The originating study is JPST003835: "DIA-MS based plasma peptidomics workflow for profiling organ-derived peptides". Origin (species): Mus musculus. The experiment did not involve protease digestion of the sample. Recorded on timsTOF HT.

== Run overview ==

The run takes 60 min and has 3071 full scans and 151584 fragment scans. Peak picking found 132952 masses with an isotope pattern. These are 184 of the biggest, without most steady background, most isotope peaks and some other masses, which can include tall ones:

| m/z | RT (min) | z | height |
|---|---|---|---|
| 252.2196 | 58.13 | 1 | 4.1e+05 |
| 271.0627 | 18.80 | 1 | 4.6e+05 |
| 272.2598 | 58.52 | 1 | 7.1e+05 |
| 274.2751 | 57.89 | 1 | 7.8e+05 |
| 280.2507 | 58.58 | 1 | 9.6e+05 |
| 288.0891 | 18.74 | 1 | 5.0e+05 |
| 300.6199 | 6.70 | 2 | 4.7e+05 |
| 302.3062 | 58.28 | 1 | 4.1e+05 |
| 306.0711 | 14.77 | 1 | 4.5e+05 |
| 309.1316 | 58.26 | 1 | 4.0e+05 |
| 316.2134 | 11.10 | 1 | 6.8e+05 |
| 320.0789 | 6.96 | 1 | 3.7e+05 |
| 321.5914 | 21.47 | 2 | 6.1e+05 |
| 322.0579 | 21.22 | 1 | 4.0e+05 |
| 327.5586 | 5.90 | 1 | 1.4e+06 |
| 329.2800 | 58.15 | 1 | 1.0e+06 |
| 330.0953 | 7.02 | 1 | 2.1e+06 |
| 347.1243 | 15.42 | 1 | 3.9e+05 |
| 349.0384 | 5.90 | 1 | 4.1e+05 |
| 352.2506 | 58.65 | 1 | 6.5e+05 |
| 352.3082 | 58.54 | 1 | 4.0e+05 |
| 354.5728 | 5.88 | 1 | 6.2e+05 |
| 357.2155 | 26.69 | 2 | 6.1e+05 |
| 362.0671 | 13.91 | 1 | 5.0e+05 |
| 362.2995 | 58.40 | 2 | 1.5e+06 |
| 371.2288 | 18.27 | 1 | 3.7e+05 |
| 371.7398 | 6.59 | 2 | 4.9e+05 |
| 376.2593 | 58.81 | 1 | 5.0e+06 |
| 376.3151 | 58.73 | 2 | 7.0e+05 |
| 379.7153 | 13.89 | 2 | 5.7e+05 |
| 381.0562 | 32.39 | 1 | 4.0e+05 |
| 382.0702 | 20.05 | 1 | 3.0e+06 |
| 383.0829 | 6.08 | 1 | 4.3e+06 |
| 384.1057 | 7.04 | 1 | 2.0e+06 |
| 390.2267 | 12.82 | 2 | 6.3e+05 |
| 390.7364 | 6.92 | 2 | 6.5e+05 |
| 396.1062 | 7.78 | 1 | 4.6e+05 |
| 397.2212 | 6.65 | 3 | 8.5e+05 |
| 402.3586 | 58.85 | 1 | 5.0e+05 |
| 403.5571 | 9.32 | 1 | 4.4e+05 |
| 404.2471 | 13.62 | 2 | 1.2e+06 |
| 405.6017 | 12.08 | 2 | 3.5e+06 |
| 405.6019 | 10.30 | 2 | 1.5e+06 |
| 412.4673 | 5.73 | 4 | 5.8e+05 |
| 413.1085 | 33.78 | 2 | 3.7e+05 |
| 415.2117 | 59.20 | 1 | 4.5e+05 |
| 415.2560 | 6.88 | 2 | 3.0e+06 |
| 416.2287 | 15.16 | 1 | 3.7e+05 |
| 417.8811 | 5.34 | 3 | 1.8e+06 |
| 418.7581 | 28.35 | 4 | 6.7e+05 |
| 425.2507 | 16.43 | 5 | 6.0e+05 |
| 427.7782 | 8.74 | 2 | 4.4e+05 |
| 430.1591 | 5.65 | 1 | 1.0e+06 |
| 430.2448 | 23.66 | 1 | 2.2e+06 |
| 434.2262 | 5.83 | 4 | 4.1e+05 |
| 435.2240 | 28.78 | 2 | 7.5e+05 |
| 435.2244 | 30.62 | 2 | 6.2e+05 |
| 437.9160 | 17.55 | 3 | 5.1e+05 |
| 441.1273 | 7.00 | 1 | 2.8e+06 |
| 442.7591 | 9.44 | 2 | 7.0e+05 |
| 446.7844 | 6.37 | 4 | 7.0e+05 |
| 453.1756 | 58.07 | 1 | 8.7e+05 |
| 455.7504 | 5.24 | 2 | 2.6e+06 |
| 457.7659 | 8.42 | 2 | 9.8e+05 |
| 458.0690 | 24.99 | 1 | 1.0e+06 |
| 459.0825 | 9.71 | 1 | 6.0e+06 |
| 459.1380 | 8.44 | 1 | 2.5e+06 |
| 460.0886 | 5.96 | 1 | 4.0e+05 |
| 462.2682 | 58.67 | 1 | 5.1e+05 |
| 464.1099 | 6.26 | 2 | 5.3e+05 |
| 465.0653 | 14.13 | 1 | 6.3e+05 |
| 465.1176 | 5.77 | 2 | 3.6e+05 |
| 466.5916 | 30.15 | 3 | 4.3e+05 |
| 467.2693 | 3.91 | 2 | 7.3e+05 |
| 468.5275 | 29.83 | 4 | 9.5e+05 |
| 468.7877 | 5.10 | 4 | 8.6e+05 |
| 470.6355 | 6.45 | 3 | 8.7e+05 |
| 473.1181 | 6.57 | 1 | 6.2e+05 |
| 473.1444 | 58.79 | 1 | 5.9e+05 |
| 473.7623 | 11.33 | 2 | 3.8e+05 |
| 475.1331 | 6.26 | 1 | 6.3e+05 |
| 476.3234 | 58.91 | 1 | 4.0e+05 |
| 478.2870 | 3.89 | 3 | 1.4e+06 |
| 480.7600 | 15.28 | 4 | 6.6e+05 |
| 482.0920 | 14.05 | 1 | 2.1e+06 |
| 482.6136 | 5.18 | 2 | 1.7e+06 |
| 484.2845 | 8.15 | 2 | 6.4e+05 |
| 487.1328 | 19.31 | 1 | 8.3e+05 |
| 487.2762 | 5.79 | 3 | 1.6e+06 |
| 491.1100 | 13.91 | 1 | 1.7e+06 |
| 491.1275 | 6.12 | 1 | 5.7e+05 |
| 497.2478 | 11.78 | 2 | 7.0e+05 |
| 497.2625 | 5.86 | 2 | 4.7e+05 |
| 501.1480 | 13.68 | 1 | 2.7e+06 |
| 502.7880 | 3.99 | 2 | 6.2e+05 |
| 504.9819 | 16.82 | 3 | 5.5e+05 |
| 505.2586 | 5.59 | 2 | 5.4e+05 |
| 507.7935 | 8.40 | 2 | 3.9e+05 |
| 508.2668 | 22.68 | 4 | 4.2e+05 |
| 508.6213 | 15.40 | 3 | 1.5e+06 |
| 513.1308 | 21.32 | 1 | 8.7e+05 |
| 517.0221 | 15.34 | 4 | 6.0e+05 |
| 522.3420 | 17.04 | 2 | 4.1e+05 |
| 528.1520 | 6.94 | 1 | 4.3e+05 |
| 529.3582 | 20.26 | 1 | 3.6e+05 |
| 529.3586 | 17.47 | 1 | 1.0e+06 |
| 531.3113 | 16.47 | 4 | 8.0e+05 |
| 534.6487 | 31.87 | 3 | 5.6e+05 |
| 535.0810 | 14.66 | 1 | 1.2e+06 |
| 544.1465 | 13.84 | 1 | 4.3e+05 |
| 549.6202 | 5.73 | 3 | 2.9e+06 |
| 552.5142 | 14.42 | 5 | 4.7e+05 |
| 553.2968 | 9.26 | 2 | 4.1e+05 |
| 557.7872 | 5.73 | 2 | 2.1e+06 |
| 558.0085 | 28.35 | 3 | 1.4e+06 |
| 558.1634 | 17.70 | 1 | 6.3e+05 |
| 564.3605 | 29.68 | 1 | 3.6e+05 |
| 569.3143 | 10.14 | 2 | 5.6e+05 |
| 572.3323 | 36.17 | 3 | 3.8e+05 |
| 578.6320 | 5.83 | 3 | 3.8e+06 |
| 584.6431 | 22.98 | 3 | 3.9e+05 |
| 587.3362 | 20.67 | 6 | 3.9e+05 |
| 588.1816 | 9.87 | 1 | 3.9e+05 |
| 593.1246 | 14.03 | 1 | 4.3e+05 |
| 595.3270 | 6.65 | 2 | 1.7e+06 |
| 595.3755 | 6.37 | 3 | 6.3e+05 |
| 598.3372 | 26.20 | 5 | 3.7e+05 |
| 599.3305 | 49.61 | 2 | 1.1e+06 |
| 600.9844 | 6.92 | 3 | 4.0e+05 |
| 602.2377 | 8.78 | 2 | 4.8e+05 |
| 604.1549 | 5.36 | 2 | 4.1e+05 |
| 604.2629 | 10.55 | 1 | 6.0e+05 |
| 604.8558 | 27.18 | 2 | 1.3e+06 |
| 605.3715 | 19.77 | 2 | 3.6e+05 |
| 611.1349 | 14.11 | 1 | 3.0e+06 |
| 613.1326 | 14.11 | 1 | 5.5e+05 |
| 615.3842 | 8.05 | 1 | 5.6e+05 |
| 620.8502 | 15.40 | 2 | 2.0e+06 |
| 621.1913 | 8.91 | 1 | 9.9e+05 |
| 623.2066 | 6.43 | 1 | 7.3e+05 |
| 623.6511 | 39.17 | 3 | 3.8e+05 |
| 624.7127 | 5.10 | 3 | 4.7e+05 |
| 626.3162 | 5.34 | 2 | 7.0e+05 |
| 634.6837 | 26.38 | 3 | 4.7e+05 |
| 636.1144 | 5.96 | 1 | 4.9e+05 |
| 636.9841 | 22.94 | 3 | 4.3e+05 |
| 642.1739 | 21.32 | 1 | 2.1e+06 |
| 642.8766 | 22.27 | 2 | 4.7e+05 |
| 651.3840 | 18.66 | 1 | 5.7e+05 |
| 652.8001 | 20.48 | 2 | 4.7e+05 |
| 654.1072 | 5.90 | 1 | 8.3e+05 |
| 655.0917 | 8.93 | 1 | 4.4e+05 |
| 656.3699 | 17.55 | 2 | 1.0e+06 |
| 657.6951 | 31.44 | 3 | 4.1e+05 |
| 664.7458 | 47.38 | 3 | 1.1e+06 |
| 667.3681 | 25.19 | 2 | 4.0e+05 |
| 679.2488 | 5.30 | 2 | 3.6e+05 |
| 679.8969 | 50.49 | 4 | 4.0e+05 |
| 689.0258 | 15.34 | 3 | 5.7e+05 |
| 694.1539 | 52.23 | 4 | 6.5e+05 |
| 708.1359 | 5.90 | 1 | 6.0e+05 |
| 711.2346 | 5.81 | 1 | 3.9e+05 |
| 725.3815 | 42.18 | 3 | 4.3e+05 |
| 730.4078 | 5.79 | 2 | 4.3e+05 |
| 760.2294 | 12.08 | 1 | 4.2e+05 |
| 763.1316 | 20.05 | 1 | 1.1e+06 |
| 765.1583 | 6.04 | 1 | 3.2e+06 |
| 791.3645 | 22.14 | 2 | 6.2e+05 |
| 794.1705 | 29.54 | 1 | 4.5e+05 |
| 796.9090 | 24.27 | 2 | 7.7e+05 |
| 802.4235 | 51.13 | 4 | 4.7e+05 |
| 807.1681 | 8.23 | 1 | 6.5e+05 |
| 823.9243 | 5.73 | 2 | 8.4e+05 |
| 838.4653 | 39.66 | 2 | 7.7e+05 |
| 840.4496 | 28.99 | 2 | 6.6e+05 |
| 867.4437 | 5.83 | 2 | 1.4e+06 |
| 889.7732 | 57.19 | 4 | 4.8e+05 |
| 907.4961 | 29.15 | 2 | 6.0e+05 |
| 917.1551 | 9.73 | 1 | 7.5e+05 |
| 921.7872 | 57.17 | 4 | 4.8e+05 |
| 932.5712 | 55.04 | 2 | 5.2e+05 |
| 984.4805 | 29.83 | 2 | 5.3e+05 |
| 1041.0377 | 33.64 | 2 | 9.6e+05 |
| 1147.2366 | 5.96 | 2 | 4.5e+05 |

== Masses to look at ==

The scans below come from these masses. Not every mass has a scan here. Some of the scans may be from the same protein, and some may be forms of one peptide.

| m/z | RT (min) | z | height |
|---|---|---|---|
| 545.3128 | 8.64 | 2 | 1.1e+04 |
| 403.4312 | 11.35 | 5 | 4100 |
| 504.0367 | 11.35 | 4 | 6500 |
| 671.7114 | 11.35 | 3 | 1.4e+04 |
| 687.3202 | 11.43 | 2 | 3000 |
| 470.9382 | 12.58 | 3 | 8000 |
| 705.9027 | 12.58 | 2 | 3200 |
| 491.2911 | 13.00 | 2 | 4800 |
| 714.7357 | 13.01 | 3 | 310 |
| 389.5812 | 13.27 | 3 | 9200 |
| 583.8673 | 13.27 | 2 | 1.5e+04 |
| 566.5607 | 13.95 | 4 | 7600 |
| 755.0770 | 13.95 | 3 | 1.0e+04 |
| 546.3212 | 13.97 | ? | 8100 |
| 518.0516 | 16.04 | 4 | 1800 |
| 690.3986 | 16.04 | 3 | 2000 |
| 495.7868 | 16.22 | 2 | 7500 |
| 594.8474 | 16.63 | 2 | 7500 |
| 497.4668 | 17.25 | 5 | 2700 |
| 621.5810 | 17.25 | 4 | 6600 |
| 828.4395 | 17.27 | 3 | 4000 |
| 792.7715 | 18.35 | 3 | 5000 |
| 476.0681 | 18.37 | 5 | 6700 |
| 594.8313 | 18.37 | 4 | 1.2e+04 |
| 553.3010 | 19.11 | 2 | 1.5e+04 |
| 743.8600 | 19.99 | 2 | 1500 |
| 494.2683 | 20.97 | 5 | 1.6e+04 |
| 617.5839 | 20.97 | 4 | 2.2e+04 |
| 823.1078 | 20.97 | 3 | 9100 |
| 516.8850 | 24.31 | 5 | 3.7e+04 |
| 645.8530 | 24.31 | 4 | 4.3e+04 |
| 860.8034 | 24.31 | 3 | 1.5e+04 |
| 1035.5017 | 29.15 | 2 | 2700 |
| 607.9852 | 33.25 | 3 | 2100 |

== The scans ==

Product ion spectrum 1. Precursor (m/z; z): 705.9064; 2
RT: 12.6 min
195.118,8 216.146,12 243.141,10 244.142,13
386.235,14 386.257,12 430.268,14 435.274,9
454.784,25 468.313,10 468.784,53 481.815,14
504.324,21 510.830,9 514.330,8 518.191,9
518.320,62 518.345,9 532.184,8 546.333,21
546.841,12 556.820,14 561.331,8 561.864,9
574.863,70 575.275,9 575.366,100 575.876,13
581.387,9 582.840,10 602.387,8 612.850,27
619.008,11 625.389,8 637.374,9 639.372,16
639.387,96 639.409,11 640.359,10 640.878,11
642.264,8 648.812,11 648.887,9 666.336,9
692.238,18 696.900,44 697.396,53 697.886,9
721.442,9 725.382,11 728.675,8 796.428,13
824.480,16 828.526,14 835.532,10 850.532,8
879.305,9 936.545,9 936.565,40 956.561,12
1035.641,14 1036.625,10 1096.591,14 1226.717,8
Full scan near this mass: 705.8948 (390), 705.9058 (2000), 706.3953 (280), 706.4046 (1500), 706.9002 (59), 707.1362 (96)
Peak annotations: 725.382 y_6; 796.428 y_7 +A; 1096.591 y_10 +AKT; 612.850 y_11 2+ +K; 386.235 b_4; 514.330 b_5 +K; 936.565 b_9; 468.784 b_9 2+; 1035.641 b_10 +V; 518.320 b_10 2+; 574.863 b_11 2+ +L; 639.387 b_12 2+ +E; 696.900 precursor-H2O 2+; 697.396 precursor-NH3 2+; 575.366 b_11 2+ isotope
Peptide call: SVKAKTAHIVLED
Probability: 0.99
Source protein: Carbamoyl-phosphate synthase [ammonia], mitochondrial (Cps1, Q8C196)

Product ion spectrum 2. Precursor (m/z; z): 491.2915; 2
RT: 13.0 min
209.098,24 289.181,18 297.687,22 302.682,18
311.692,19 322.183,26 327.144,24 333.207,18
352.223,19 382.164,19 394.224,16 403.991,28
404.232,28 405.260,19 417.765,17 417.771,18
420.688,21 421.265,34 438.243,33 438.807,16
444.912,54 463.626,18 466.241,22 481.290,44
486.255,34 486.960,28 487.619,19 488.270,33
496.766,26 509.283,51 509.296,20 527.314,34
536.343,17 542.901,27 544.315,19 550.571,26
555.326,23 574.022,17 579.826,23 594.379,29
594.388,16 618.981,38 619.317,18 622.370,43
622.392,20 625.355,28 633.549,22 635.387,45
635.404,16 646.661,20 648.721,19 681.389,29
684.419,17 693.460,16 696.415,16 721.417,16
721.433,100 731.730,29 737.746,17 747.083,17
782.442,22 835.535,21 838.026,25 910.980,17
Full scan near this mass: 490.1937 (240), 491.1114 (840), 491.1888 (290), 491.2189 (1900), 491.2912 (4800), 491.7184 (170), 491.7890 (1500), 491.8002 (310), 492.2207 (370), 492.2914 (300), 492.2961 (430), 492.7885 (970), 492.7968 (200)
Peak annotations: 681.389 y_6; 782.442 y_7 +T; 509.283 b_5; 622.370 b_6 +I; 311.692 b_6 2+; 721.433 b_7 +V; 417.765 b_8 2+ +L; 302.682 b_6-H2O 2+; 352.223 b_7-H2O 2+; 481.290 a_5
Peptide call: AKTAHIVLE
Probability: 0.98
Source protein: Carbamoyl-phosphate synthase [ammonia], mitochondrial (Cps1, Q8C196)

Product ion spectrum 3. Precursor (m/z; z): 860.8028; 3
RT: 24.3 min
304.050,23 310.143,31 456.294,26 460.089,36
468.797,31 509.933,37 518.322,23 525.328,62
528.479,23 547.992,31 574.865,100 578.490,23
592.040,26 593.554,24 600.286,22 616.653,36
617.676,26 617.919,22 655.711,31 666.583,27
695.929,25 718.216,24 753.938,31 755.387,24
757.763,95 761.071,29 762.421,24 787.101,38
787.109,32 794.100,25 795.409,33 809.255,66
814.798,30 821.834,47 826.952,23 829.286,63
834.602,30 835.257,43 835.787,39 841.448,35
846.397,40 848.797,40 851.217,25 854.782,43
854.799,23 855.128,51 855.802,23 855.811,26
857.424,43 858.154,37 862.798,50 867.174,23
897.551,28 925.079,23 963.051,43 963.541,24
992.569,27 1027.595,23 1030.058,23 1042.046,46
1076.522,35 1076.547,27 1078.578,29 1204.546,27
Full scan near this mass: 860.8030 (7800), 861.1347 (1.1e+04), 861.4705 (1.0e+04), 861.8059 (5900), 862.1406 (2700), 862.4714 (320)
Peak annotations: 310.143 y_3 +SFG; 761.071 y_21 3+; 525.328 b_10 2+; 574.865 b_11 2+ +V; 695.929 b_13 2+ +LE; 854.799 precursor-H2O 3+; 855.128 precursor-NH3 3+
Peptide call: LSVKAKTAHIVLEDGTKMKGYSFG
Probability: 0.60
Source protein: Carbamoyl-phosphate synthase [ammonia], mitochondrial (Cps1, Q8C196), if the peptide is right

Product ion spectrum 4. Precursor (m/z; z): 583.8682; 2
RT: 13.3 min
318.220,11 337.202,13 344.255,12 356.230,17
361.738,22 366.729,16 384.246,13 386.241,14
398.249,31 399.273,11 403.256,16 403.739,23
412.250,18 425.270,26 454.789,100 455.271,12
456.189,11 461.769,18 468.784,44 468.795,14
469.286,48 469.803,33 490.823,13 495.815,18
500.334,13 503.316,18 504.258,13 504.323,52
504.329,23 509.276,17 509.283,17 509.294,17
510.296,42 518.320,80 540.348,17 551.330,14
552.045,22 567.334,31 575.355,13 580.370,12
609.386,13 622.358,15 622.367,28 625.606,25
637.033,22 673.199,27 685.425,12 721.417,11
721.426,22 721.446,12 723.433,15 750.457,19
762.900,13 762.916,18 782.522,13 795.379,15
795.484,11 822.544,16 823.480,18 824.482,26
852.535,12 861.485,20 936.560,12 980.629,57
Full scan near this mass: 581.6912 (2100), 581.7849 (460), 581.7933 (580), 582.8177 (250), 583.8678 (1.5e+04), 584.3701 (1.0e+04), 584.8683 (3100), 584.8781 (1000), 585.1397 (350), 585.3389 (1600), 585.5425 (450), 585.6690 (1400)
Compared with scan 1, this peptide measures about 244.08 Da lighter. Recurring here: that scan's b_4, b_9, b_9 2+ and b_10 2+. Shifted by that mass, divided by the ion's charge: scan 1's y_10 to 852.535 (y_8 here), y_11 2+ to 490.823 (y_9 2+ here).
Peak annotations: 344.255 y_3 +IVL; 852.535 y_8; 980.629 y_9 +K; 490.823 y_9 2+; 540.348 y_10 2+ +V; 386.241 b_4; 823.480 b_8; 412.250 b_8 2+; 936.560 b_9 +I; 468.784 b_9 2+; 518.320 b_10 2+ +V; 795.484 a_8; 575.355 precursor-NH3 2+; 469.286 b_9 2+ isotope
Peptide call: SVKAKTAHIVL
Probability: 0.99
Source protein: Carbamoyl-phosphate synthase [ammonia], mitochondrial (Cps1, Q8C196)

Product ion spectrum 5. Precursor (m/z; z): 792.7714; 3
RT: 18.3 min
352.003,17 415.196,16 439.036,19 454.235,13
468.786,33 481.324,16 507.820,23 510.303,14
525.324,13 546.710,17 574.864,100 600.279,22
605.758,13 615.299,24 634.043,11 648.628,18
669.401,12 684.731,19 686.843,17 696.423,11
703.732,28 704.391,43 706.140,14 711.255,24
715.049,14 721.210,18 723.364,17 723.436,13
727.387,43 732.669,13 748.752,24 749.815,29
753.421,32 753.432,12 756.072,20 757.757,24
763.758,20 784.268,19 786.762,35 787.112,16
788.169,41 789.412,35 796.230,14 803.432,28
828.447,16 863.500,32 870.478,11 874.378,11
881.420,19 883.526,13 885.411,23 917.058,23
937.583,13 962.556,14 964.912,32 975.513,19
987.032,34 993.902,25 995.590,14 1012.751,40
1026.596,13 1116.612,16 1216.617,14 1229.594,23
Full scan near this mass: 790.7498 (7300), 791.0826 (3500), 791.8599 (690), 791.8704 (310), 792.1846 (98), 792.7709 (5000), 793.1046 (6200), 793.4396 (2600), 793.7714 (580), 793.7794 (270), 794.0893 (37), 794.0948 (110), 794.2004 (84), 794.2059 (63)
Peak annotations: 454.235 y_4; 789.412 y_14 2+; 468.786 b_9 2+; 525.324 b_10 2+ +I; 574.864 b_11 2+ +V; 753.432 b_14 2+ +LED; 786.762 precursor-H2O 3+
Peptide call: LSVKAKTAHIVLEDGTKMKGYS
Probability: 0.90
Source protein: Carbamoyl-phosphate synthase [ammonia], mitochondrial (Cps1, Q8C196)

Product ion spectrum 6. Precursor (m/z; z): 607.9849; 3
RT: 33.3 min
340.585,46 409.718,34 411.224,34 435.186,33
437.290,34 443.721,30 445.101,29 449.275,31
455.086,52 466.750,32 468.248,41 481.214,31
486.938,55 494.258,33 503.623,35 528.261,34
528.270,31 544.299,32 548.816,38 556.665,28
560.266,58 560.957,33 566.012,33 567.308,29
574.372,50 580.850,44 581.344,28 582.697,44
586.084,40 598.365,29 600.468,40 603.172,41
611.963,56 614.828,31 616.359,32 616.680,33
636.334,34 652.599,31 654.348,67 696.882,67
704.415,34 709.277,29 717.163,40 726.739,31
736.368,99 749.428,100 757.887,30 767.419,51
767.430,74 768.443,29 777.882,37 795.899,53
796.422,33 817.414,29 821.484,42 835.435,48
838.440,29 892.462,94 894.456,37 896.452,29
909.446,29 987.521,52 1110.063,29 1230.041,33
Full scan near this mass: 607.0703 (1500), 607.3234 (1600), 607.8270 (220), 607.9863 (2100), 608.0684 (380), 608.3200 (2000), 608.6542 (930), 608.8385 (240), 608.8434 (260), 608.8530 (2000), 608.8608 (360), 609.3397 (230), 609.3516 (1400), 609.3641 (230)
Peak annotations: 736.368 y_6; 835.435 y_7 +V; 892.462 y_8 +G; 528.261 y_9 2+ +Y; 654.348 b_6; 767.430 b_7 +I; 987.521 b_9 +YG; 494.258 b_9 2+; 817.414 y_7-H2O; 838.440 y_15-NH3 2+; 468.248 b_4-H2O; 636.334 b_6-H2O; 749.428 b_7-H2O; 435.186 internal YGVD
Peptide call: EEKVPAIYGVDTRMLT
Probability: 0.90
Source protein: Carbamoyl-phosphate synthase [ammonia], mitochondrial (Cps1, Q8C196)

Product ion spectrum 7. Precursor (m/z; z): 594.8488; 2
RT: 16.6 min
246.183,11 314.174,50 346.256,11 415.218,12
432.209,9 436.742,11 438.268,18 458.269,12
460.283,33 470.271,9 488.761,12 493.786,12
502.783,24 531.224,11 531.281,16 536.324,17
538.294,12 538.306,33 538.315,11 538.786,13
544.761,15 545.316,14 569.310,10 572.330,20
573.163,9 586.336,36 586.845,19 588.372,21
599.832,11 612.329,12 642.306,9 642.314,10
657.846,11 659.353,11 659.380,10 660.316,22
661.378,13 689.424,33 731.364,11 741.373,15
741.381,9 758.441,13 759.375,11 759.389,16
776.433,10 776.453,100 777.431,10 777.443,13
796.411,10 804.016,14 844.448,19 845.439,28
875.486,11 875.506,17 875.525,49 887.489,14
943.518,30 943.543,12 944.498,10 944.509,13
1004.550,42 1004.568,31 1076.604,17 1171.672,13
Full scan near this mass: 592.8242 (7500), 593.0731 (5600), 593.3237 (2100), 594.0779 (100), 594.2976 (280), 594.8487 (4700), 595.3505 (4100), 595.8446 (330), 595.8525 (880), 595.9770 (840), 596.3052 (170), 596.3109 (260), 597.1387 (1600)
Peak annotations: 246.183 y_2 +KV; 460.283 y_4 +DV; 588.372 y_5 +K; 689.424 y_6 +T; 776.453 y_7 +S; 875.525 y_8 +V; 438.268 y_8 2+; 1004.568 y_9 +E; 502.783 y_9 2+; 538.306 y_10 2+ +A; 314.174 b_3 +IAE; 844.448 b_8; 943.518 b_9 +V; 758.441 y_7-H2O; 493.786 y_9-H2O 2+; 586.336 precursor-NH3 2+; 432.209 internal STKD
Peptide call: IAEVSTKDVKV
Probability: 0.99
Source protein: Carbamoyl-phosphate synthase [ammonia], mitochondrial (Cps1, Q8C196)

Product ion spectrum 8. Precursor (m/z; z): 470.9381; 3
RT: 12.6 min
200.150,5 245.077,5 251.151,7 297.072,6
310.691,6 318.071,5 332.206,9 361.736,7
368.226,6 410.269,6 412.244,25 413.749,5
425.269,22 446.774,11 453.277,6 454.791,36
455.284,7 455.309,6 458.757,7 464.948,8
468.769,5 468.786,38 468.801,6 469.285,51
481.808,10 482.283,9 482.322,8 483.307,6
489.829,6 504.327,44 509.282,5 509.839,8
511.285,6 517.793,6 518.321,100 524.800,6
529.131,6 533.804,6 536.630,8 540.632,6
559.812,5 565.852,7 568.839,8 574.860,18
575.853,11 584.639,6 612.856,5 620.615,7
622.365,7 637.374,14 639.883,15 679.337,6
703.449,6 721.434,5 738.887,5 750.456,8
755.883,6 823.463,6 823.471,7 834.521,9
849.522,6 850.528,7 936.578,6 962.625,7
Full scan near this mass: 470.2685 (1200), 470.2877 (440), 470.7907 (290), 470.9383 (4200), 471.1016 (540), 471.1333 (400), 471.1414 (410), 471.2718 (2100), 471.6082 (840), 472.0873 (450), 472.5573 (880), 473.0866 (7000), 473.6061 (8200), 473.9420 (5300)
Same neutral mass as scan 1, at another charge and at about the same time. Shared peaks include that scan's b_9, b_9 2+, b_10 2+, b_11 2+ and y_11 2+.
Peak annotations: 612.856 y_11 2+; 823.471 b_8; 412.244 b_8 2+; 936.578 b_9 +I; 468.786 b_9 2+; 518.321 b_10 2+ +V; 574.860 b_11 2+ +L; 245.077 y_2-H2O; 368.226 b_4-H2O; 565.852 b_11-H2O 2+
Peptide call: SVKAKTAHIVLED
Probability: 0.90
Source protein: Carbamoyl-phosphate synthase [ammonia], mitochondrial (Cps1, Q8C196)

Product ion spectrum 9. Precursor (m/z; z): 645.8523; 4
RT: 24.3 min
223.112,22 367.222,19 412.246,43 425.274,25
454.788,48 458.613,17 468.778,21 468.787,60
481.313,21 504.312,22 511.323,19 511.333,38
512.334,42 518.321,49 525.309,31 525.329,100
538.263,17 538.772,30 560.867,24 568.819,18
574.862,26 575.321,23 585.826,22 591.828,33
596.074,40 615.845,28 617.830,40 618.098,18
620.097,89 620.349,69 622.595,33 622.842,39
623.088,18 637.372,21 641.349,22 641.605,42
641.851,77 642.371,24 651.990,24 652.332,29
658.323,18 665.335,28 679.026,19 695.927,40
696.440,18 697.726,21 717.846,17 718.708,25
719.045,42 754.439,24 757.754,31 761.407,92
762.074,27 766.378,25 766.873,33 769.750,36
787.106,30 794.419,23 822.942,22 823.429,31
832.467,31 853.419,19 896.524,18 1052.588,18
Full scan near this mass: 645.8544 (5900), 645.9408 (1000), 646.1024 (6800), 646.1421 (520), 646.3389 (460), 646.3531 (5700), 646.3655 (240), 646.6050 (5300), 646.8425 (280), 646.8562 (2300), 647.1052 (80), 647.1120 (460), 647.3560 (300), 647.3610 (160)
Against scan 5, the neutral mass is about 204.09 Da heavier. Recurring here: scan 5's b_9 2+, b_10 2+ and b_11 2+. Shifted by that mass: that scan's y_4 to 658.323 (y_6 here).
Peak annotations: 223.112 y_2 +FG; 658.323 y_6; 538.263 y_10 2+; 766.378 y_14 2+; 651.990 y_18 3+; 468.787 b_9 2+; 525.329 b_10 2+ +I; 574.862 b_11 2+ +V; 695.927 b_13 2+ +LE; 832.467 b_16 2+ +DGT; 896.524 b_17 2+ +K; 757.754 b_21 3+; 481.313 b_5-H2O; 641.349 precursor-H2O 4+; 641.605 precursor-NH3 4+; 641.851 precursor-NH3 4+ isotope; 766.873 y_14 2+ isotope
Peptide call: LSVKAKTAHIVLEDGTKMKGYSFG
Probability: 0.90
Source protein: Carbamoyl-phosphate synthase [ammonia], mitochondrial (Cps1, Q8C196)

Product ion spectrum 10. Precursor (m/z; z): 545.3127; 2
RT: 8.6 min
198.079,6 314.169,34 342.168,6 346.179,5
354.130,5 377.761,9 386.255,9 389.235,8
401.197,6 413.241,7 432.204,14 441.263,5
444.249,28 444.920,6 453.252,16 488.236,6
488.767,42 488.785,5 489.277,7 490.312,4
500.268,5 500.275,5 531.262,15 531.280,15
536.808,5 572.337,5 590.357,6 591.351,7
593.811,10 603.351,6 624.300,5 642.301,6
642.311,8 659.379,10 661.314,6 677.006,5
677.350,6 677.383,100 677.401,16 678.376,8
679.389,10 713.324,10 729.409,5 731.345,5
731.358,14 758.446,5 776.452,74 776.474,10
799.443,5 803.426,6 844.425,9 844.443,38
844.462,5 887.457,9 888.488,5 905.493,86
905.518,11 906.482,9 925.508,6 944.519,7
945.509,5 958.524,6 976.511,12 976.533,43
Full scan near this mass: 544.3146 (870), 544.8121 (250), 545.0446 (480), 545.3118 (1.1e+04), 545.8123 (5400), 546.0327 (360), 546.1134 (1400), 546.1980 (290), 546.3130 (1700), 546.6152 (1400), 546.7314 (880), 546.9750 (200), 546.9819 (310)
Against scan 7, the neutral mass is about 99.07 Da lighter. Recurring here: that scan's b_3 and b_8. Moved by the same mass, divided by the ion's charge: scan 7's y_6 to 590.357 (y_5 here), y_7 to 677.383 (y_6 here), y_8 to 776.452 (y_7 here), y_9 to 905.493 (y_8 here), y_9 2+ to 453.252 (y_8 2+ here).
Peak annotations: 590.357 y_5; 677.383 y_6 +S; 776.452 y_7 +V; 905.493 y_8 +E; 453.252 y_8 2+; 976.533 y_9 +A; 488.767 y_9 2+; 314.169 b_3 +IAE; 413.241 b_4 +V; 500.275 b_5 +S; 729.409 b_7 +TK; 844.443 b_8 +D; 572.337 y_5-H2O; 659.379 y_6-H2O; 758.446 y_7-H2O; 444.249 y_8-H2O 2+; 958.524 y_9-H2O; 925.508 b_9-H2O; 536.808 precursor-NH3 2+
Peptide call: IAEVSTKDVK
Probability: 0.99
Source protein: Carbamoyl-phosphate synthase [ammonia], mitochondrial (Cps1, Q8C196)

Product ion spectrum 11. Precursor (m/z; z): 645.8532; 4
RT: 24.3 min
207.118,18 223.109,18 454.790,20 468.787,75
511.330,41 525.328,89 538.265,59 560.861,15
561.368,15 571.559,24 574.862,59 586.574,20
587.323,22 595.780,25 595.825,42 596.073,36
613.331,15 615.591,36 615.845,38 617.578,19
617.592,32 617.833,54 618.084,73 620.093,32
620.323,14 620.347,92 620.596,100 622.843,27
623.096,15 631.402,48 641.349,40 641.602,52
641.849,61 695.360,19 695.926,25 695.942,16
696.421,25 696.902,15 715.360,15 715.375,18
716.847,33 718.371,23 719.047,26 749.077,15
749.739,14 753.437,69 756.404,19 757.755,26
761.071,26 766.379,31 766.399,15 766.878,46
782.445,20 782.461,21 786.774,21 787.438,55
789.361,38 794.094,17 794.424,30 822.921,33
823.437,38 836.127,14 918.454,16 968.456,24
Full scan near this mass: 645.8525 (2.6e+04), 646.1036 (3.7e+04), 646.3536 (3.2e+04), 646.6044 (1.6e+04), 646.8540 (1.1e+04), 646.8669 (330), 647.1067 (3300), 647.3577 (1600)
The same precursor as scan 9 and at about the same time. Shared peaks include scan 9's b_9 2+, b_10 2+, b_11 2+, b_13 2+, b_21 3+, y_2, y_10 2+ and y_14 2+.
Peak annotations: 223.109 y_2 +FG; 789.361 y_7; 538.265 y_10 2+ +GTK; 595.780 y_11 2+ +D; 716.847 y_13 2+ +LE; 766.379 y_14 2+ +V; 822.921 y_15 2+ +I; 718.371 y_20 3+; 761.071 y_21 3+ +K; 794.094 y_22 3+ +V; 595.825 y_22 4+; 617.578 y_23 4+ +S; 468.787 b_9 2+; 525.328 b_10 2+ +I; 574.862 b_11 2+ +V; 631.402 b_12 2+ +L; 695.926 b_13 2+ +E; 753.437 b_14 2+ +D; 757.755 b_21 3+; 786.774 b_22 3+ +S; 918.454 y_17-NH3 2+; 641.349 precursor-H2O 4+; 641.602 precursor-NH3 4+; 596.073 y_22 4+ isotope; 617.833 y_23 4+ isotope; 618.084 y_23 4+ 2nd isotope; 641.849 precursor-NH3 4+ isotope; 766.878 y_14 2+ isotope; 794.424 y_22 3+ isotope
Peptide call: LSVKAKTAHIVLEDGTKMKGYSFG
Probability: 0.99
Source protein: Carbamoyl-phosphate synthase [ammonia], mitochondrial (Cps1, Q8C196)

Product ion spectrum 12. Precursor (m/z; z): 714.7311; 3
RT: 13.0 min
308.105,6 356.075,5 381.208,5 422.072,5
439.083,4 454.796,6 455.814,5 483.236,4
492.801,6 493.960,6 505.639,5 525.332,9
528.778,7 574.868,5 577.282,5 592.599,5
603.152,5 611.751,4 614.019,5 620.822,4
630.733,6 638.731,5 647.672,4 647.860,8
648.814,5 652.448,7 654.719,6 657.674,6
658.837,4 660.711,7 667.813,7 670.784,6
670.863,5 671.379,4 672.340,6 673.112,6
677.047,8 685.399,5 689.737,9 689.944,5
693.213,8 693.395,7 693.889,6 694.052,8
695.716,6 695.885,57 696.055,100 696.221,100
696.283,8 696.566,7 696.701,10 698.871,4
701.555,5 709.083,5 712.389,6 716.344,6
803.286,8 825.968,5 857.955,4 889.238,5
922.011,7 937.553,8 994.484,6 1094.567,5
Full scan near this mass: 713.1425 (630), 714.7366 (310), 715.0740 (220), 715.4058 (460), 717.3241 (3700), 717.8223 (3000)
Relative to scan 5, the neutral mass is about 234.12 Da lighter. Shared peaks include that scan's b_10 2+ and b_11 2+. Moved by the same mass, divided by the ion's charge: that scan's y_14 2+ to 672.340 (y_12 2+ here).
Peak annotations: 994.484 y_9; 672.340 y_12 2+ +HIV; 857.955 y_16 2+; 922.011 y_17 2+ +K; 525.332 b_10 2+; 574.868 b_11 2+ +V; 698.871 y_13-H2O 2+
Peptide call: LSVKAKTAHIVLEDGTKM(ox)KG
Probability: 0.90
Source protein: Carbamoyl-phosphate synthase [ammonia], mitochondrial (Cps1, Q8C196)

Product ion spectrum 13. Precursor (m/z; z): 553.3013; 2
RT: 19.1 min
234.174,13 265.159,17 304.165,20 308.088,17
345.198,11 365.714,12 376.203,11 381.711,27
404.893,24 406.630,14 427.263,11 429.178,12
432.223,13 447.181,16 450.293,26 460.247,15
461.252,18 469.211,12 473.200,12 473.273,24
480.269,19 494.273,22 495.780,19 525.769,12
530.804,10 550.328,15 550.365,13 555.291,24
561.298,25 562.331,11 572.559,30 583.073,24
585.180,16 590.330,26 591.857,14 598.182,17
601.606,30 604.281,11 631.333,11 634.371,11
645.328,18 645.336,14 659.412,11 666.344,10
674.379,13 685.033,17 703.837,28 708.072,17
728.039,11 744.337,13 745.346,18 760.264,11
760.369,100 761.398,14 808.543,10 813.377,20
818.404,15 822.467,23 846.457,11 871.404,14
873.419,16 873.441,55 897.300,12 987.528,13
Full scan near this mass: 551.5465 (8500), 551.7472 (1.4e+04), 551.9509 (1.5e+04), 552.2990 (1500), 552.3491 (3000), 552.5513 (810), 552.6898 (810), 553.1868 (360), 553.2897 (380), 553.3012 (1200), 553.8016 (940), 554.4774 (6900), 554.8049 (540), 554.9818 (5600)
Peak annotations: 659.412 y_6; 822.467 y_7 +Y; 495.780 y_9 2+ +PA; 447.181 b_4; 760.369 b_7 +KGQ; 873.441 b_8 +I; 429.178 b_4-H2O; 427.263 internal KGQI; 645.328 internal PAYKGQ
Peptide call: DPAYKGQILT
Probability: 0.99
Source protein: Carbamoyl-phosphate synthase [ammonia], mitochondrial (Cps1, Q8C196)

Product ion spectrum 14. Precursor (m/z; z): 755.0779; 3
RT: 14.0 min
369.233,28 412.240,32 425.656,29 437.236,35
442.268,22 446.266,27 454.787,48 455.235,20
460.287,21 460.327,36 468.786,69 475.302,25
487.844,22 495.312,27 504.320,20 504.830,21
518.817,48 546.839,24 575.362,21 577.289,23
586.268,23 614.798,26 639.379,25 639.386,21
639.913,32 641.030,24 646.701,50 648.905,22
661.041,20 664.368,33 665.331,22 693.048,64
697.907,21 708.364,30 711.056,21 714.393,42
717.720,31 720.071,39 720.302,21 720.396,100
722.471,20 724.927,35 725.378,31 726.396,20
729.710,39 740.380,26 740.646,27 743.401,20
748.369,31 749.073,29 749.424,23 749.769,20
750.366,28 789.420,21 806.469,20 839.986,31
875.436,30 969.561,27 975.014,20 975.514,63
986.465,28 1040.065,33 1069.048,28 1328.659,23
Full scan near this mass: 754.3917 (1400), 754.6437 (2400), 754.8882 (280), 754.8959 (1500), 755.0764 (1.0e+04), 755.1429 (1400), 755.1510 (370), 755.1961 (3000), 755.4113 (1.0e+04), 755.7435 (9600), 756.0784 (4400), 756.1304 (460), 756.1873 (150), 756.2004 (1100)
Peak annotations: 986.465 y_9; 614.798 y_11 2+ +LE; 875.436 y_16 2+; 975.014 y_18 2+ +AK; 693.048 y_19 3+ +K; 412.240 b_8 2+; 468.786 b_9 2+ +I; 639.379 b_12 2+ +VLE; 839.986 b_16 2+; 969.561 b_18 2+ +MK; 749.073 precursor-H2O 3+
Peptide call: SVKAKTAHIVLEDGTKMKGYS
Probability: 0.90
Source protein: Carbamoyl-phosphate synthase [ammonia], mitochondrial (Cps1, Q8C196)

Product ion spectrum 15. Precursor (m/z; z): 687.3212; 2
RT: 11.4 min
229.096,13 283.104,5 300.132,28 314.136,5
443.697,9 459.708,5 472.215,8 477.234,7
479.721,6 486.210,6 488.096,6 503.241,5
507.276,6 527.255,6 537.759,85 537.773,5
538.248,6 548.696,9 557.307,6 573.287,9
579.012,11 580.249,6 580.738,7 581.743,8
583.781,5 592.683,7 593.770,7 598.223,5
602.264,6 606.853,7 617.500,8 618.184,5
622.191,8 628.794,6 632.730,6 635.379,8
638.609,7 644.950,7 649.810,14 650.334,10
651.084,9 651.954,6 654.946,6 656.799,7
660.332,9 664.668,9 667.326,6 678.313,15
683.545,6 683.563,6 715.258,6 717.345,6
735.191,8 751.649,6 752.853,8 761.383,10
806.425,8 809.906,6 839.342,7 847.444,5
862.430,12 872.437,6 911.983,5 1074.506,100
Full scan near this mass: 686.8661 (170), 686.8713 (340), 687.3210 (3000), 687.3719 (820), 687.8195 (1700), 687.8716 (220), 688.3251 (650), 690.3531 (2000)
Peak annotations: 660.332 y_6; 761.383 y_7 +T; 862.430 y_8 +T; 1074.506 y_10 +PD; 537.759 y_10 2+; 573.287 y_11 2+ +A; 229.096 b_3 +NGG; 300.132 b_4 +A; 649.810 b_13 2+; 283.104 b_4-NH3; 678.313 precursor-H2O 2+; 314.136 internal PDT; 472.215 internal ARDE
Peptide call: NGGAPDTTARDELG
Probability: 0.90
Source protein: Carbamoyl-phosphate synthase [ammonia], mitochondrial (Cps1, Q8C196)

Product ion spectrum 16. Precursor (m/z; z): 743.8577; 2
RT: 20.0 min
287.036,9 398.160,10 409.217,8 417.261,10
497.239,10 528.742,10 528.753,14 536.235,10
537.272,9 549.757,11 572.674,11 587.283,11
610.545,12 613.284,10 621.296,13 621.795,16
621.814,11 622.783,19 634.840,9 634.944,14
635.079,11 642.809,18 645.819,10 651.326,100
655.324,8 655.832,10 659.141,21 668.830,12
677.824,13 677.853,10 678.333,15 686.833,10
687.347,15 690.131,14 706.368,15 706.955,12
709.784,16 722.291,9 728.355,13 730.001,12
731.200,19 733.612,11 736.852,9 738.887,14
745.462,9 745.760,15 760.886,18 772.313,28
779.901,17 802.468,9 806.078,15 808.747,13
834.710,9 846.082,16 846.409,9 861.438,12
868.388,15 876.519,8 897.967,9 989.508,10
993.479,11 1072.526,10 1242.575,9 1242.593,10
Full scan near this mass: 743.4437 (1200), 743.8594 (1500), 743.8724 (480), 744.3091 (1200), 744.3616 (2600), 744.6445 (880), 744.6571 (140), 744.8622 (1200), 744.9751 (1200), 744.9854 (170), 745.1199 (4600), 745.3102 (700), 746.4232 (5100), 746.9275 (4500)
Peak annotations: 651.326 y_12 2+; 686.833 y_13 2+ +A; 398.160 b_5; 536.235 b_11 2+; 621.296 b_13 2+ +LG; 677.824 b_14 2+ +L; 1072.526 y_10-NH3; 642.809 y_12-NH3 2+; 678.333 y_13-NH3 2+; 668.830 b_14-H2O 2+; 621.795 b_13 2+ isotope
Peptide call: GGAPDTTARDELGLN
Probability: 0.90
Source protein: Carbamoyl-phosphate synthase [ammonia], mitochondrial (Cps1, Q8C196)

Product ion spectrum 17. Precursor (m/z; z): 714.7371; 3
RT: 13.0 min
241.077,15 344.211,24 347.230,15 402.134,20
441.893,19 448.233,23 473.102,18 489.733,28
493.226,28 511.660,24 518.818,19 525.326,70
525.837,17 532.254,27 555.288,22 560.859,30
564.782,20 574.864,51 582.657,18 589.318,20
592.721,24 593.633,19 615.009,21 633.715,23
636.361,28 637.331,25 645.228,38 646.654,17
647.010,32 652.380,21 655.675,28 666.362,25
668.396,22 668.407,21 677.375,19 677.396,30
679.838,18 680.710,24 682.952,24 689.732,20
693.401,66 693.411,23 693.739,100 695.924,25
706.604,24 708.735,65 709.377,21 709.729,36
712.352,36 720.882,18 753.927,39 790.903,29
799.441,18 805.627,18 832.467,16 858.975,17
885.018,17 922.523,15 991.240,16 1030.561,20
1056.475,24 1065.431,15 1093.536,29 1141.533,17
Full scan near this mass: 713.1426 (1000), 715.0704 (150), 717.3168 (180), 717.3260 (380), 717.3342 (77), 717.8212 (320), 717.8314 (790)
Relative to scan 9, this peptide measures about 438.19 Da lighter. Recurring here: that scan's b_10 2+, b_11 2+, b_13 2+ and b_16 2+.
Peak annotations: 637.331 y_6; 1093.536 y_10; 615.009 y_17 3+; 525.326 b_10 2+; 574.864 b_11 2+ +V; 695.924 b_13 2+ +LE; 832.467 b_16 2+ +DGT; 693.401 precursor-CH4SO 3+; 708.735 precursor-H2O 3+; 693.739 precursor-CH4SO 3+ isotope
Peptide call: LSVKAKTAHIVLEDGTKM(ox)KG
Probability: 0.90
Source protein: Carbamoyl-phosphate synthase [ammonia], mitochondrial (Cps1, Q8C196)

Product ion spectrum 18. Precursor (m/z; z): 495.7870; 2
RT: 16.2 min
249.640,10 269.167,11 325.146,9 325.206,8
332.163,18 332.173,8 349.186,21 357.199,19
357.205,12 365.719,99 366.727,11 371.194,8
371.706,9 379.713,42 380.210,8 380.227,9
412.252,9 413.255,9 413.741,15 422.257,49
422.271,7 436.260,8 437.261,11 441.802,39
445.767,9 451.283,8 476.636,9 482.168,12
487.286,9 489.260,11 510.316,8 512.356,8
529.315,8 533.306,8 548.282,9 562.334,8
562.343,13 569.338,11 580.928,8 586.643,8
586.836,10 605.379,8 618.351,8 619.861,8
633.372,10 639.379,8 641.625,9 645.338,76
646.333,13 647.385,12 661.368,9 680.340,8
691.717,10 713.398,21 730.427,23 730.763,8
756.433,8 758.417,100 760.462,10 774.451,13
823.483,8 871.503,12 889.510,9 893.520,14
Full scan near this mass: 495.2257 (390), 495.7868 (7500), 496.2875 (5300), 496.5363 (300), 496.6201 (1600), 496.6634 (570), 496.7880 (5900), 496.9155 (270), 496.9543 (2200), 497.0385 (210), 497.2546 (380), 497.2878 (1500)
Peak annotations: 893.520 y_8; 332.163 b_3 +PAY; 645.338 b_6 +KGQ; 758.417 b_7 +I; 379.713 b_7 2+; 871.503 b_8 +L; 436.260 b_8 2+; 371.194 b_7-NH3 2+; 730.427 a_7; 349.186 internal YKG
Peptide call: PAYKGQILT
Probability: 0.99
Source protein: Carbamoyl-phosphate synthase [ammonia], mitochondrial (Cps1, Q8C196)

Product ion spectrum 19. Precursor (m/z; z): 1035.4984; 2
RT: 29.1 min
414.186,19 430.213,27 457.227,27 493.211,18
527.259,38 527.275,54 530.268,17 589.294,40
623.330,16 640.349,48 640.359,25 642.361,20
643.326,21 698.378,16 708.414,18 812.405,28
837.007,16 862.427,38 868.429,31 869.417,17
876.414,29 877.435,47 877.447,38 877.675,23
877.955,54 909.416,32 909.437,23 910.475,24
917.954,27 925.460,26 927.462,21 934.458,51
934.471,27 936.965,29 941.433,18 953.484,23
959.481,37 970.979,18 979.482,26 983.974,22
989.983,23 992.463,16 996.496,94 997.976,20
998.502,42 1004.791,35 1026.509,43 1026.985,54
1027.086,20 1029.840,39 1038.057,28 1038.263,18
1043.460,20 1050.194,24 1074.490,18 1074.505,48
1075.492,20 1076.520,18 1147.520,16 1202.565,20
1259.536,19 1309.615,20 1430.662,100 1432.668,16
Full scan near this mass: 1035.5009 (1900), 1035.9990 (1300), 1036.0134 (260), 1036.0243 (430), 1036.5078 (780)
Against scan 15, this peptide measures about 696.35 Da heavier. Shared peaks include that scan's y_8 and y_10. Shifted by that mass, divided by the ion's charge: that scan's b_3 to 925.460 (b_10 here), b_4 to 996.496 (b_11 here), b_13 2+ to 997.976 (b_20 2+ here).
Peak annotations: 589.294 y_5; 862.427 y_8 +TTA; 1074.505 y_10 +PD; 1202.565 y_12 +GA; 1430.662 y_15 +GNG; 877.435 y_18 2+ +PII; 934.458 y_19 2+ +N; 414.186 b_4; 527.259 b_5 +I; 640.349 b_6 +I; 868.429 b_9 +GNG; 925.460 b_10 +G; 996.496 b_11 +A; 1309.615 b_14 +PDT; 941.433 b_19 2+; 997.976 b_20 2+ +L; 623.330 b_6-NH3; 979.482 b_11-NH3; 1076.520 b_12-NH3; 1026.509 precursor-H2O 2+; 1026.985 precursor-NH3 2+
Peptide call: MANPIIGNGGAPDTTARDELG
Probability: 0.99
Source protein: Carbamoyl-phosphate synthase [ammonia], mitochondrial (Cps1, Q8C196)

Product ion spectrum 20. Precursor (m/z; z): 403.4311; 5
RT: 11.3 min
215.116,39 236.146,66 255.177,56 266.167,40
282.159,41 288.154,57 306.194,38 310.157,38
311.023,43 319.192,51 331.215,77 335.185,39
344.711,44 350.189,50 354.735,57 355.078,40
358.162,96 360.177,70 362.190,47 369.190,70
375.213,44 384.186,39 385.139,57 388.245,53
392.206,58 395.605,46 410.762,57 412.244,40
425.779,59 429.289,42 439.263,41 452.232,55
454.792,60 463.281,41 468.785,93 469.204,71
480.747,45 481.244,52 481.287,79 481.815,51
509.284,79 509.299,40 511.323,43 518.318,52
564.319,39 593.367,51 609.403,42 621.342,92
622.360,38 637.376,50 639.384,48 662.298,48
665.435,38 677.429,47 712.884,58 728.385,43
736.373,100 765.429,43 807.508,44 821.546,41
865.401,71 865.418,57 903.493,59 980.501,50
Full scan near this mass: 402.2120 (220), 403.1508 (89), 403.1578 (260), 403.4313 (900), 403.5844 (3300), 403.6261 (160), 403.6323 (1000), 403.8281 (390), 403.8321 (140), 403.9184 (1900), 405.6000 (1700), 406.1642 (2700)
Against scan 14, this peptide measures about 250.09 Da lighter. Shared peaks include that scan's b_8 2+, b_9 2+ and b_12 2+. Shifted by that mass: that scan's y_9 to 736.373 (y_7 here).
Peak annotations: 564.319 y_5; 621.342 y_6 +G; 736.373 y_7 +D; 865.401 y_8 +E; 412.244 b_8 2+; 468.785 b_9 2+ +I; 518.318 b_10 2+ +V; 639.384 b_12 2+ +LE; 360.177 y_7-NH3 2+; 480.747 y_9-H2O 2+; 481.244 y_9-NH3 2+; 358.162 internal LED
Peptide call: SVKAKTAHIVLEDGTKMKG
Probability: 0.90
Source protein: Carbamoyl-phosphate synthase [ammonia], mitochondrial (Cps1, Q8C196)

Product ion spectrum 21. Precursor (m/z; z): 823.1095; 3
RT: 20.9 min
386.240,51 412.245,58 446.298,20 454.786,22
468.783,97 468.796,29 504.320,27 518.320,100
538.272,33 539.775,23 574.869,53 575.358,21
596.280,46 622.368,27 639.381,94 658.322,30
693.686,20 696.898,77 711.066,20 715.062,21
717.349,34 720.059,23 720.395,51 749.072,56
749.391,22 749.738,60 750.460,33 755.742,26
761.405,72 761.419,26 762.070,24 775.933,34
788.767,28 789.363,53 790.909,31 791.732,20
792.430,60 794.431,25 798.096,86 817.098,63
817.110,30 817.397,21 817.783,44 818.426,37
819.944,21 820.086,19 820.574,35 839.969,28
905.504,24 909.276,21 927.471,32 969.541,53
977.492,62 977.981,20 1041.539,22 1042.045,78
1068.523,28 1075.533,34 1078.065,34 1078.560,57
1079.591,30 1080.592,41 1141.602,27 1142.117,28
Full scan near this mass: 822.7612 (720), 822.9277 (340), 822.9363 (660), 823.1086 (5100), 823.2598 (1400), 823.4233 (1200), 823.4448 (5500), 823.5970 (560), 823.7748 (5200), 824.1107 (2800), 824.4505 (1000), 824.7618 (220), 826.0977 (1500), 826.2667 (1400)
Compared with scan 9, this peptide measures about 113.07 Da lighter. Shared peaks include scan 9's y_6 and y_10 2+. Shifted by that mass, divided by the ion's charge: that scan's b_9 2+ to 412.245 (b_8 2+ here), b_10 2+ to 468.783 (b_9 2+ here), b_11 2+ to 518.320 (b_10 2+ here), b_13 2+ to 639.381 (b_12 2+ here), b_16 2+ to 775.933 (b_15 2+ here).
Peak annotations: 658.322 y_6; 789.363 y_7 +M; 1075.533 y_10 +GTK; 538.272 y_10 2+; 977.492 y_18 2+; 1041.539 y_19 2+ +K; 386.240 b_4; 412.245 b_8 2+; 468.783 b_9 2+ +I; 518.320 b_10 2+ +V; 574.869 b_11 2+ +L; 639.381 b_12 2+ +E; 696.898 b_13 2+ +D; 775.933 b_15 2+ +GT; 839.969 b_16 2+ +K; 905.504 b_17 2+ +M; 969.541 b_18 2+ +K; 1079.591 b_20 2+ +GY; 817.098 precursor-H2O 3+
Peptide call: SVKAKTAHIVLEDGTKMKGYSFG
Probability: 0.99
Source protein: Carbamoyl-phosphate synthase [ammonia], mitochondrial (Cps1, Q8C196)

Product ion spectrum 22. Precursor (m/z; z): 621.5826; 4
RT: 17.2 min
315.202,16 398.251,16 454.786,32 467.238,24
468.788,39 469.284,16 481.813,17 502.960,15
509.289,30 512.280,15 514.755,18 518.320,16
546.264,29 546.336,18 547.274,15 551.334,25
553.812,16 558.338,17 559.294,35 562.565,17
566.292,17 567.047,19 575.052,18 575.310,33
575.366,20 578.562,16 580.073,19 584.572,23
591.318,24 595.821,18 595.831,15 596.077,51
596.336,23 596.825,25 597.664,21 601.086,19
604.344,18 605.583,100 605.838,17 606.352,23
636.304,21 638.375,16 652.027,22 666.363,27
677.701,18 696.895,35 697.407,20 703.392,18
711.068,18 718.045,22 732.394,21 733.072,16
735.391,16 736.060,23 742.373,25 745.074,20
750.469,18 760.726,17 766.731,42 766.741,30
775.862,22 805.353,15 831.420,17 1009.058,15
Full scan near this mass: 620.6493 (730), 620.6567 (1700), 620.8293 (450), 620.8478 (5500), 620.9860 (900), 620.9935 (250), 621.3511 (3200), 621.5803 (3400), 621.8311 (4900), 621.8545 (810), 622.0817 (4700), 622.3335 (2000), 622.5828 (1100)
Compared with scan 21, this peptide measures about 15.99 Da heavier. Recurring here: that scan's b_9 2+, b_10 2+ and b_13 2+. Shifted by that mass, divided by the ion's charge: scan 21's y_7 to 805.353, y_10 2+ to 546.264.
Peak annotations: 805.353 y_7; 546.264 y_10 2+ +GTK; 575.052 y_21 4+; 315.202 b_3 +SVK; 468.788 b_9 2+; 518.320 b_10 2+ +V; 696.895 b_13 2+ +LED; 652.027 b_18 3+; 605.583 precursor-CH4SO 4+; 605.838 precursor-CH4SO 4+ isotope
Peptide call: SVKAKTAHIVLEDGTKM(ox)KGYSFG
Probability: 0.90
Source protein: Carbamoyl-phosphate synthase [ammonia], mitochondrial (Cps1, Q8C196)

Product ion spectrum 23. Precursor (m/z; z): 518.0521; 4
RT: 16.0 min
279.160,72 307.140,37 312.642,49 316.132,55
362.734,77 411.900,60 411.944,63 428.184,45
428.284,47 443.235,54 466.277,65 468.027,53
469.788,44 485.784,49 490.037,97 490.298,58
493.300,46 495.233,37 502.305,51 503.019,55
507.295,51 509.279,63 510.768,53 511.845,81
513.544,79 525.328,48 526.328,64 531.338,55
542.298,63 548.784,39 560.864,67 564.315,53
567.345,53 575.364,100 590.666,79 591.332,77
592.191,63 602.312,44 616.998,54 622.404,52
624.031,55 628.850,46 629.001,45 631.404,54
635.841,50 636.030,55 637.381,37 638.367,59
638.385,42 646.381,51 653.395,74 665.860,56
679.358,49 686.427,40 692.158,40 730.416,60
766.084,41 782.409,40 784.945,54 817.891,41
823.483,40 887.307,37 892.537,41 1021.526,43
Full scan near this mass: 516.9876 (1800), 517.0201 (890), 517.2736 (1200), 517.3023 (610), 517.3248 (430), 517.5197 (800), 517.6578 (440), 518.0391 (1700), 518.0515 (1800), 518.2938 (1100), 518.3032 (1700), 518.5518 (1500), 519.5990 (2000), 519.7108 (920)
Relative to scan 11, the neutral mass is about 511.20 Da lighter. Recurring here: scan 11's b_10 2+ and b_12 2+. Moved by the same mass, divided by the ion's charge: that scan's y_14 2+ to 510.768 (y_9 2+ here), y_21 3+ to 590.666 (y_16 3+ here).
Peak annotations: 507.295 y_4; 564.315 y_5 +G; 510.768 y_9 2+; 635.841 y_11 2+ +HI; 590.666 y_16 3+; 428.284 b_4; 525.328 b_10 2+; 631.404 b_12 2+ +VL; 622.404 b_12-H2O 2+; 513.544 precursor-H2O 4+
Peptide call: LSVKAKTAHIVLEDGTKMK
Probability: 0.90
Source protein: Carbamoyl-phosphate synthase [ammonia], mitochondrial (Cps1, Q8C196)

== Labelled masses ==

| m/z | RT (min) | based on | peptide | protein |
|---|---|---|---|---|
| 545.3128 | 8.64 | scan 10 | IAEVSTKDVK | Cps1 |
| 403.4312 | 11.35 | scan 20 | SVKAKTAHIVLEDGTKMKG | Cps1 |
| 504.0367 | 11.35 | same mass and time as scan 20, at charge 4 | SVKAKTAHIVLEDGTKMKG | Cps1 |
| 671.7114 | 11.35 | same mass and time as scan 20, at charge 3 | SVKAKTAHIVLEDGTKMKG | Cps1 |
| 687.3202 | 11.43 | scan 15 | NGGAPDTTARDELG | Cps1 |
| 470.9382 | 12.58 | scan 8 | SVKAKTAHIVLED | Cps1 |
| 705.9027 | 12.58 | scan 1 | SVKAKTAHIVLED | Cps1 |
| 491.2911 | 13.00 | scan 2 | AKTAHIVLE | Cps1 |
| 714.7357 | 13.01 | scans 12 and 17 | LSVKAKTAHIVLEDGTKM(ox)KG | Cps1 |
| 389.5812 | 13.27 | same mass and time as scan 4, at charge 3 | SVKAKTAHIVL | Cps1 |
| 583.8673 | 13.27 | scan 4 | SVKAKTAHIVL | Cps1 |
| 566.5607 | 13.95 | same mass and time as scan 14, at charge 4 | SVKAKTAHIVLEDGTKMKGYS | Cps1 |
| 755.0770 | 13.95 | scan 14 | SVKAKTAHIVLEDGTKMKGYS | Cps1 |
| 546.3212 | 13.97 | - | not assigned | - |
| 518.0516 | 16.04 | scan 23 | LSVKAKTAHIVLEDGTKMK | Cps1 |
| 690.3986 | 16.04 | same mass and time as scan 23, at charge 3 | LSVKAKTAHIVLEDGTKMK | Cps1 |
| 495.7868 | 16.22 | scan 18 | PAYKGQILT | Cps1 |
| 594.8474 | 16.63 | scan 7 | IAEVSTKDVKV | Cps1 |
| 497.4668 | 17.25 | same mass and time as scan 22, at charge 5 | SVKAKTAHIVLEDGTKM(ox)KGYSFG | Cps1 |
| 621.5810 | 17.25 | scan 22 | SVKAKTAHIVLEDGTKM(ox)KGYSFG | Cps1 |
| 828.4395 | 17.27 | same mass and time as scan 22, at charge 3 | SVKAKTAHIVLEDGTKM(ox)KGYSFG | Cps1 |
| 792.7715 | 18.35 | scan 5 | LSVKAKTAHIVLEDGTKMKGYS | Cps1 |
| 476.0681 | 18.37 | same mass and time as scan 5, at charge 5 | LSVKAKTAHIVLEDGTKMKGYS | Cps1 |
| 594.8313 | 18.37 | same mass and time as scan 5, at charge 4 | LSVKAKTAHIVLEDGTKMKGYS | Cps1 |
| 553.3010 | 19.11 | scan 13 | DPAYKGQILT | Cps1 |
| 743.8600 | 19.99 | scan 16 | GGAPDTTARDELGLN | Cps1 |
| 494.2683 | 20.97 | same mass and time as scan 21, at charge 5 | SVKAKTAHIVLEDGTKMKGYSFG | Cps1 |
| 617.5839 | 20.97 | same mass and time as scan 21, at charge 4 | SVKAKTAHIVLEDGTKMKGYSFG | Cps1 |
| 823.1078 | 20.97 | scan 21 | SVKAKTAHIVLEDGTKMKGYSFG | Cps1 |
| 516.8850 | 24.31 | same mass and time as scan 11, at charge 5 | LSVKAKTAHIVLEDGTKMKGYSFG | Cps1 |
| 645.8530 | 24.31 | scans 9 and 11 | LSVKAKTAHIVLEDGTKMKGYSFG | Cps1 |
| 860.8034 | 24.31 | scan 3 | LSVKAKTAHIVLEDGTKMKGYSFG (uncertain) | Cps1, if the peptide is right |
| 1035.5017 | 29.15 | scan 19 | MANPIIGNGGAPDTTARDELG | Cps1 |
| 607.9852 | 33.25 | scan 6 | EEKVPAIYGVDTRMLT | Cps1 |

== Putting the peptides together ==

- Scans 1, 2, 4, 5, 6, 7, 8, 9, 10, 11, 12, 13, 14, 15, 16, 17, 18, 19, 20, 21, 22 and 23: 18 peptides of Carbamoyl-phosphate synthase [ammonia], mitochondrial (Cps1, Q8C196). These scans cover residues 39-62, 86-118, 155-170 and 201-211 of its 1500 residues. Scan 3 may belong here too.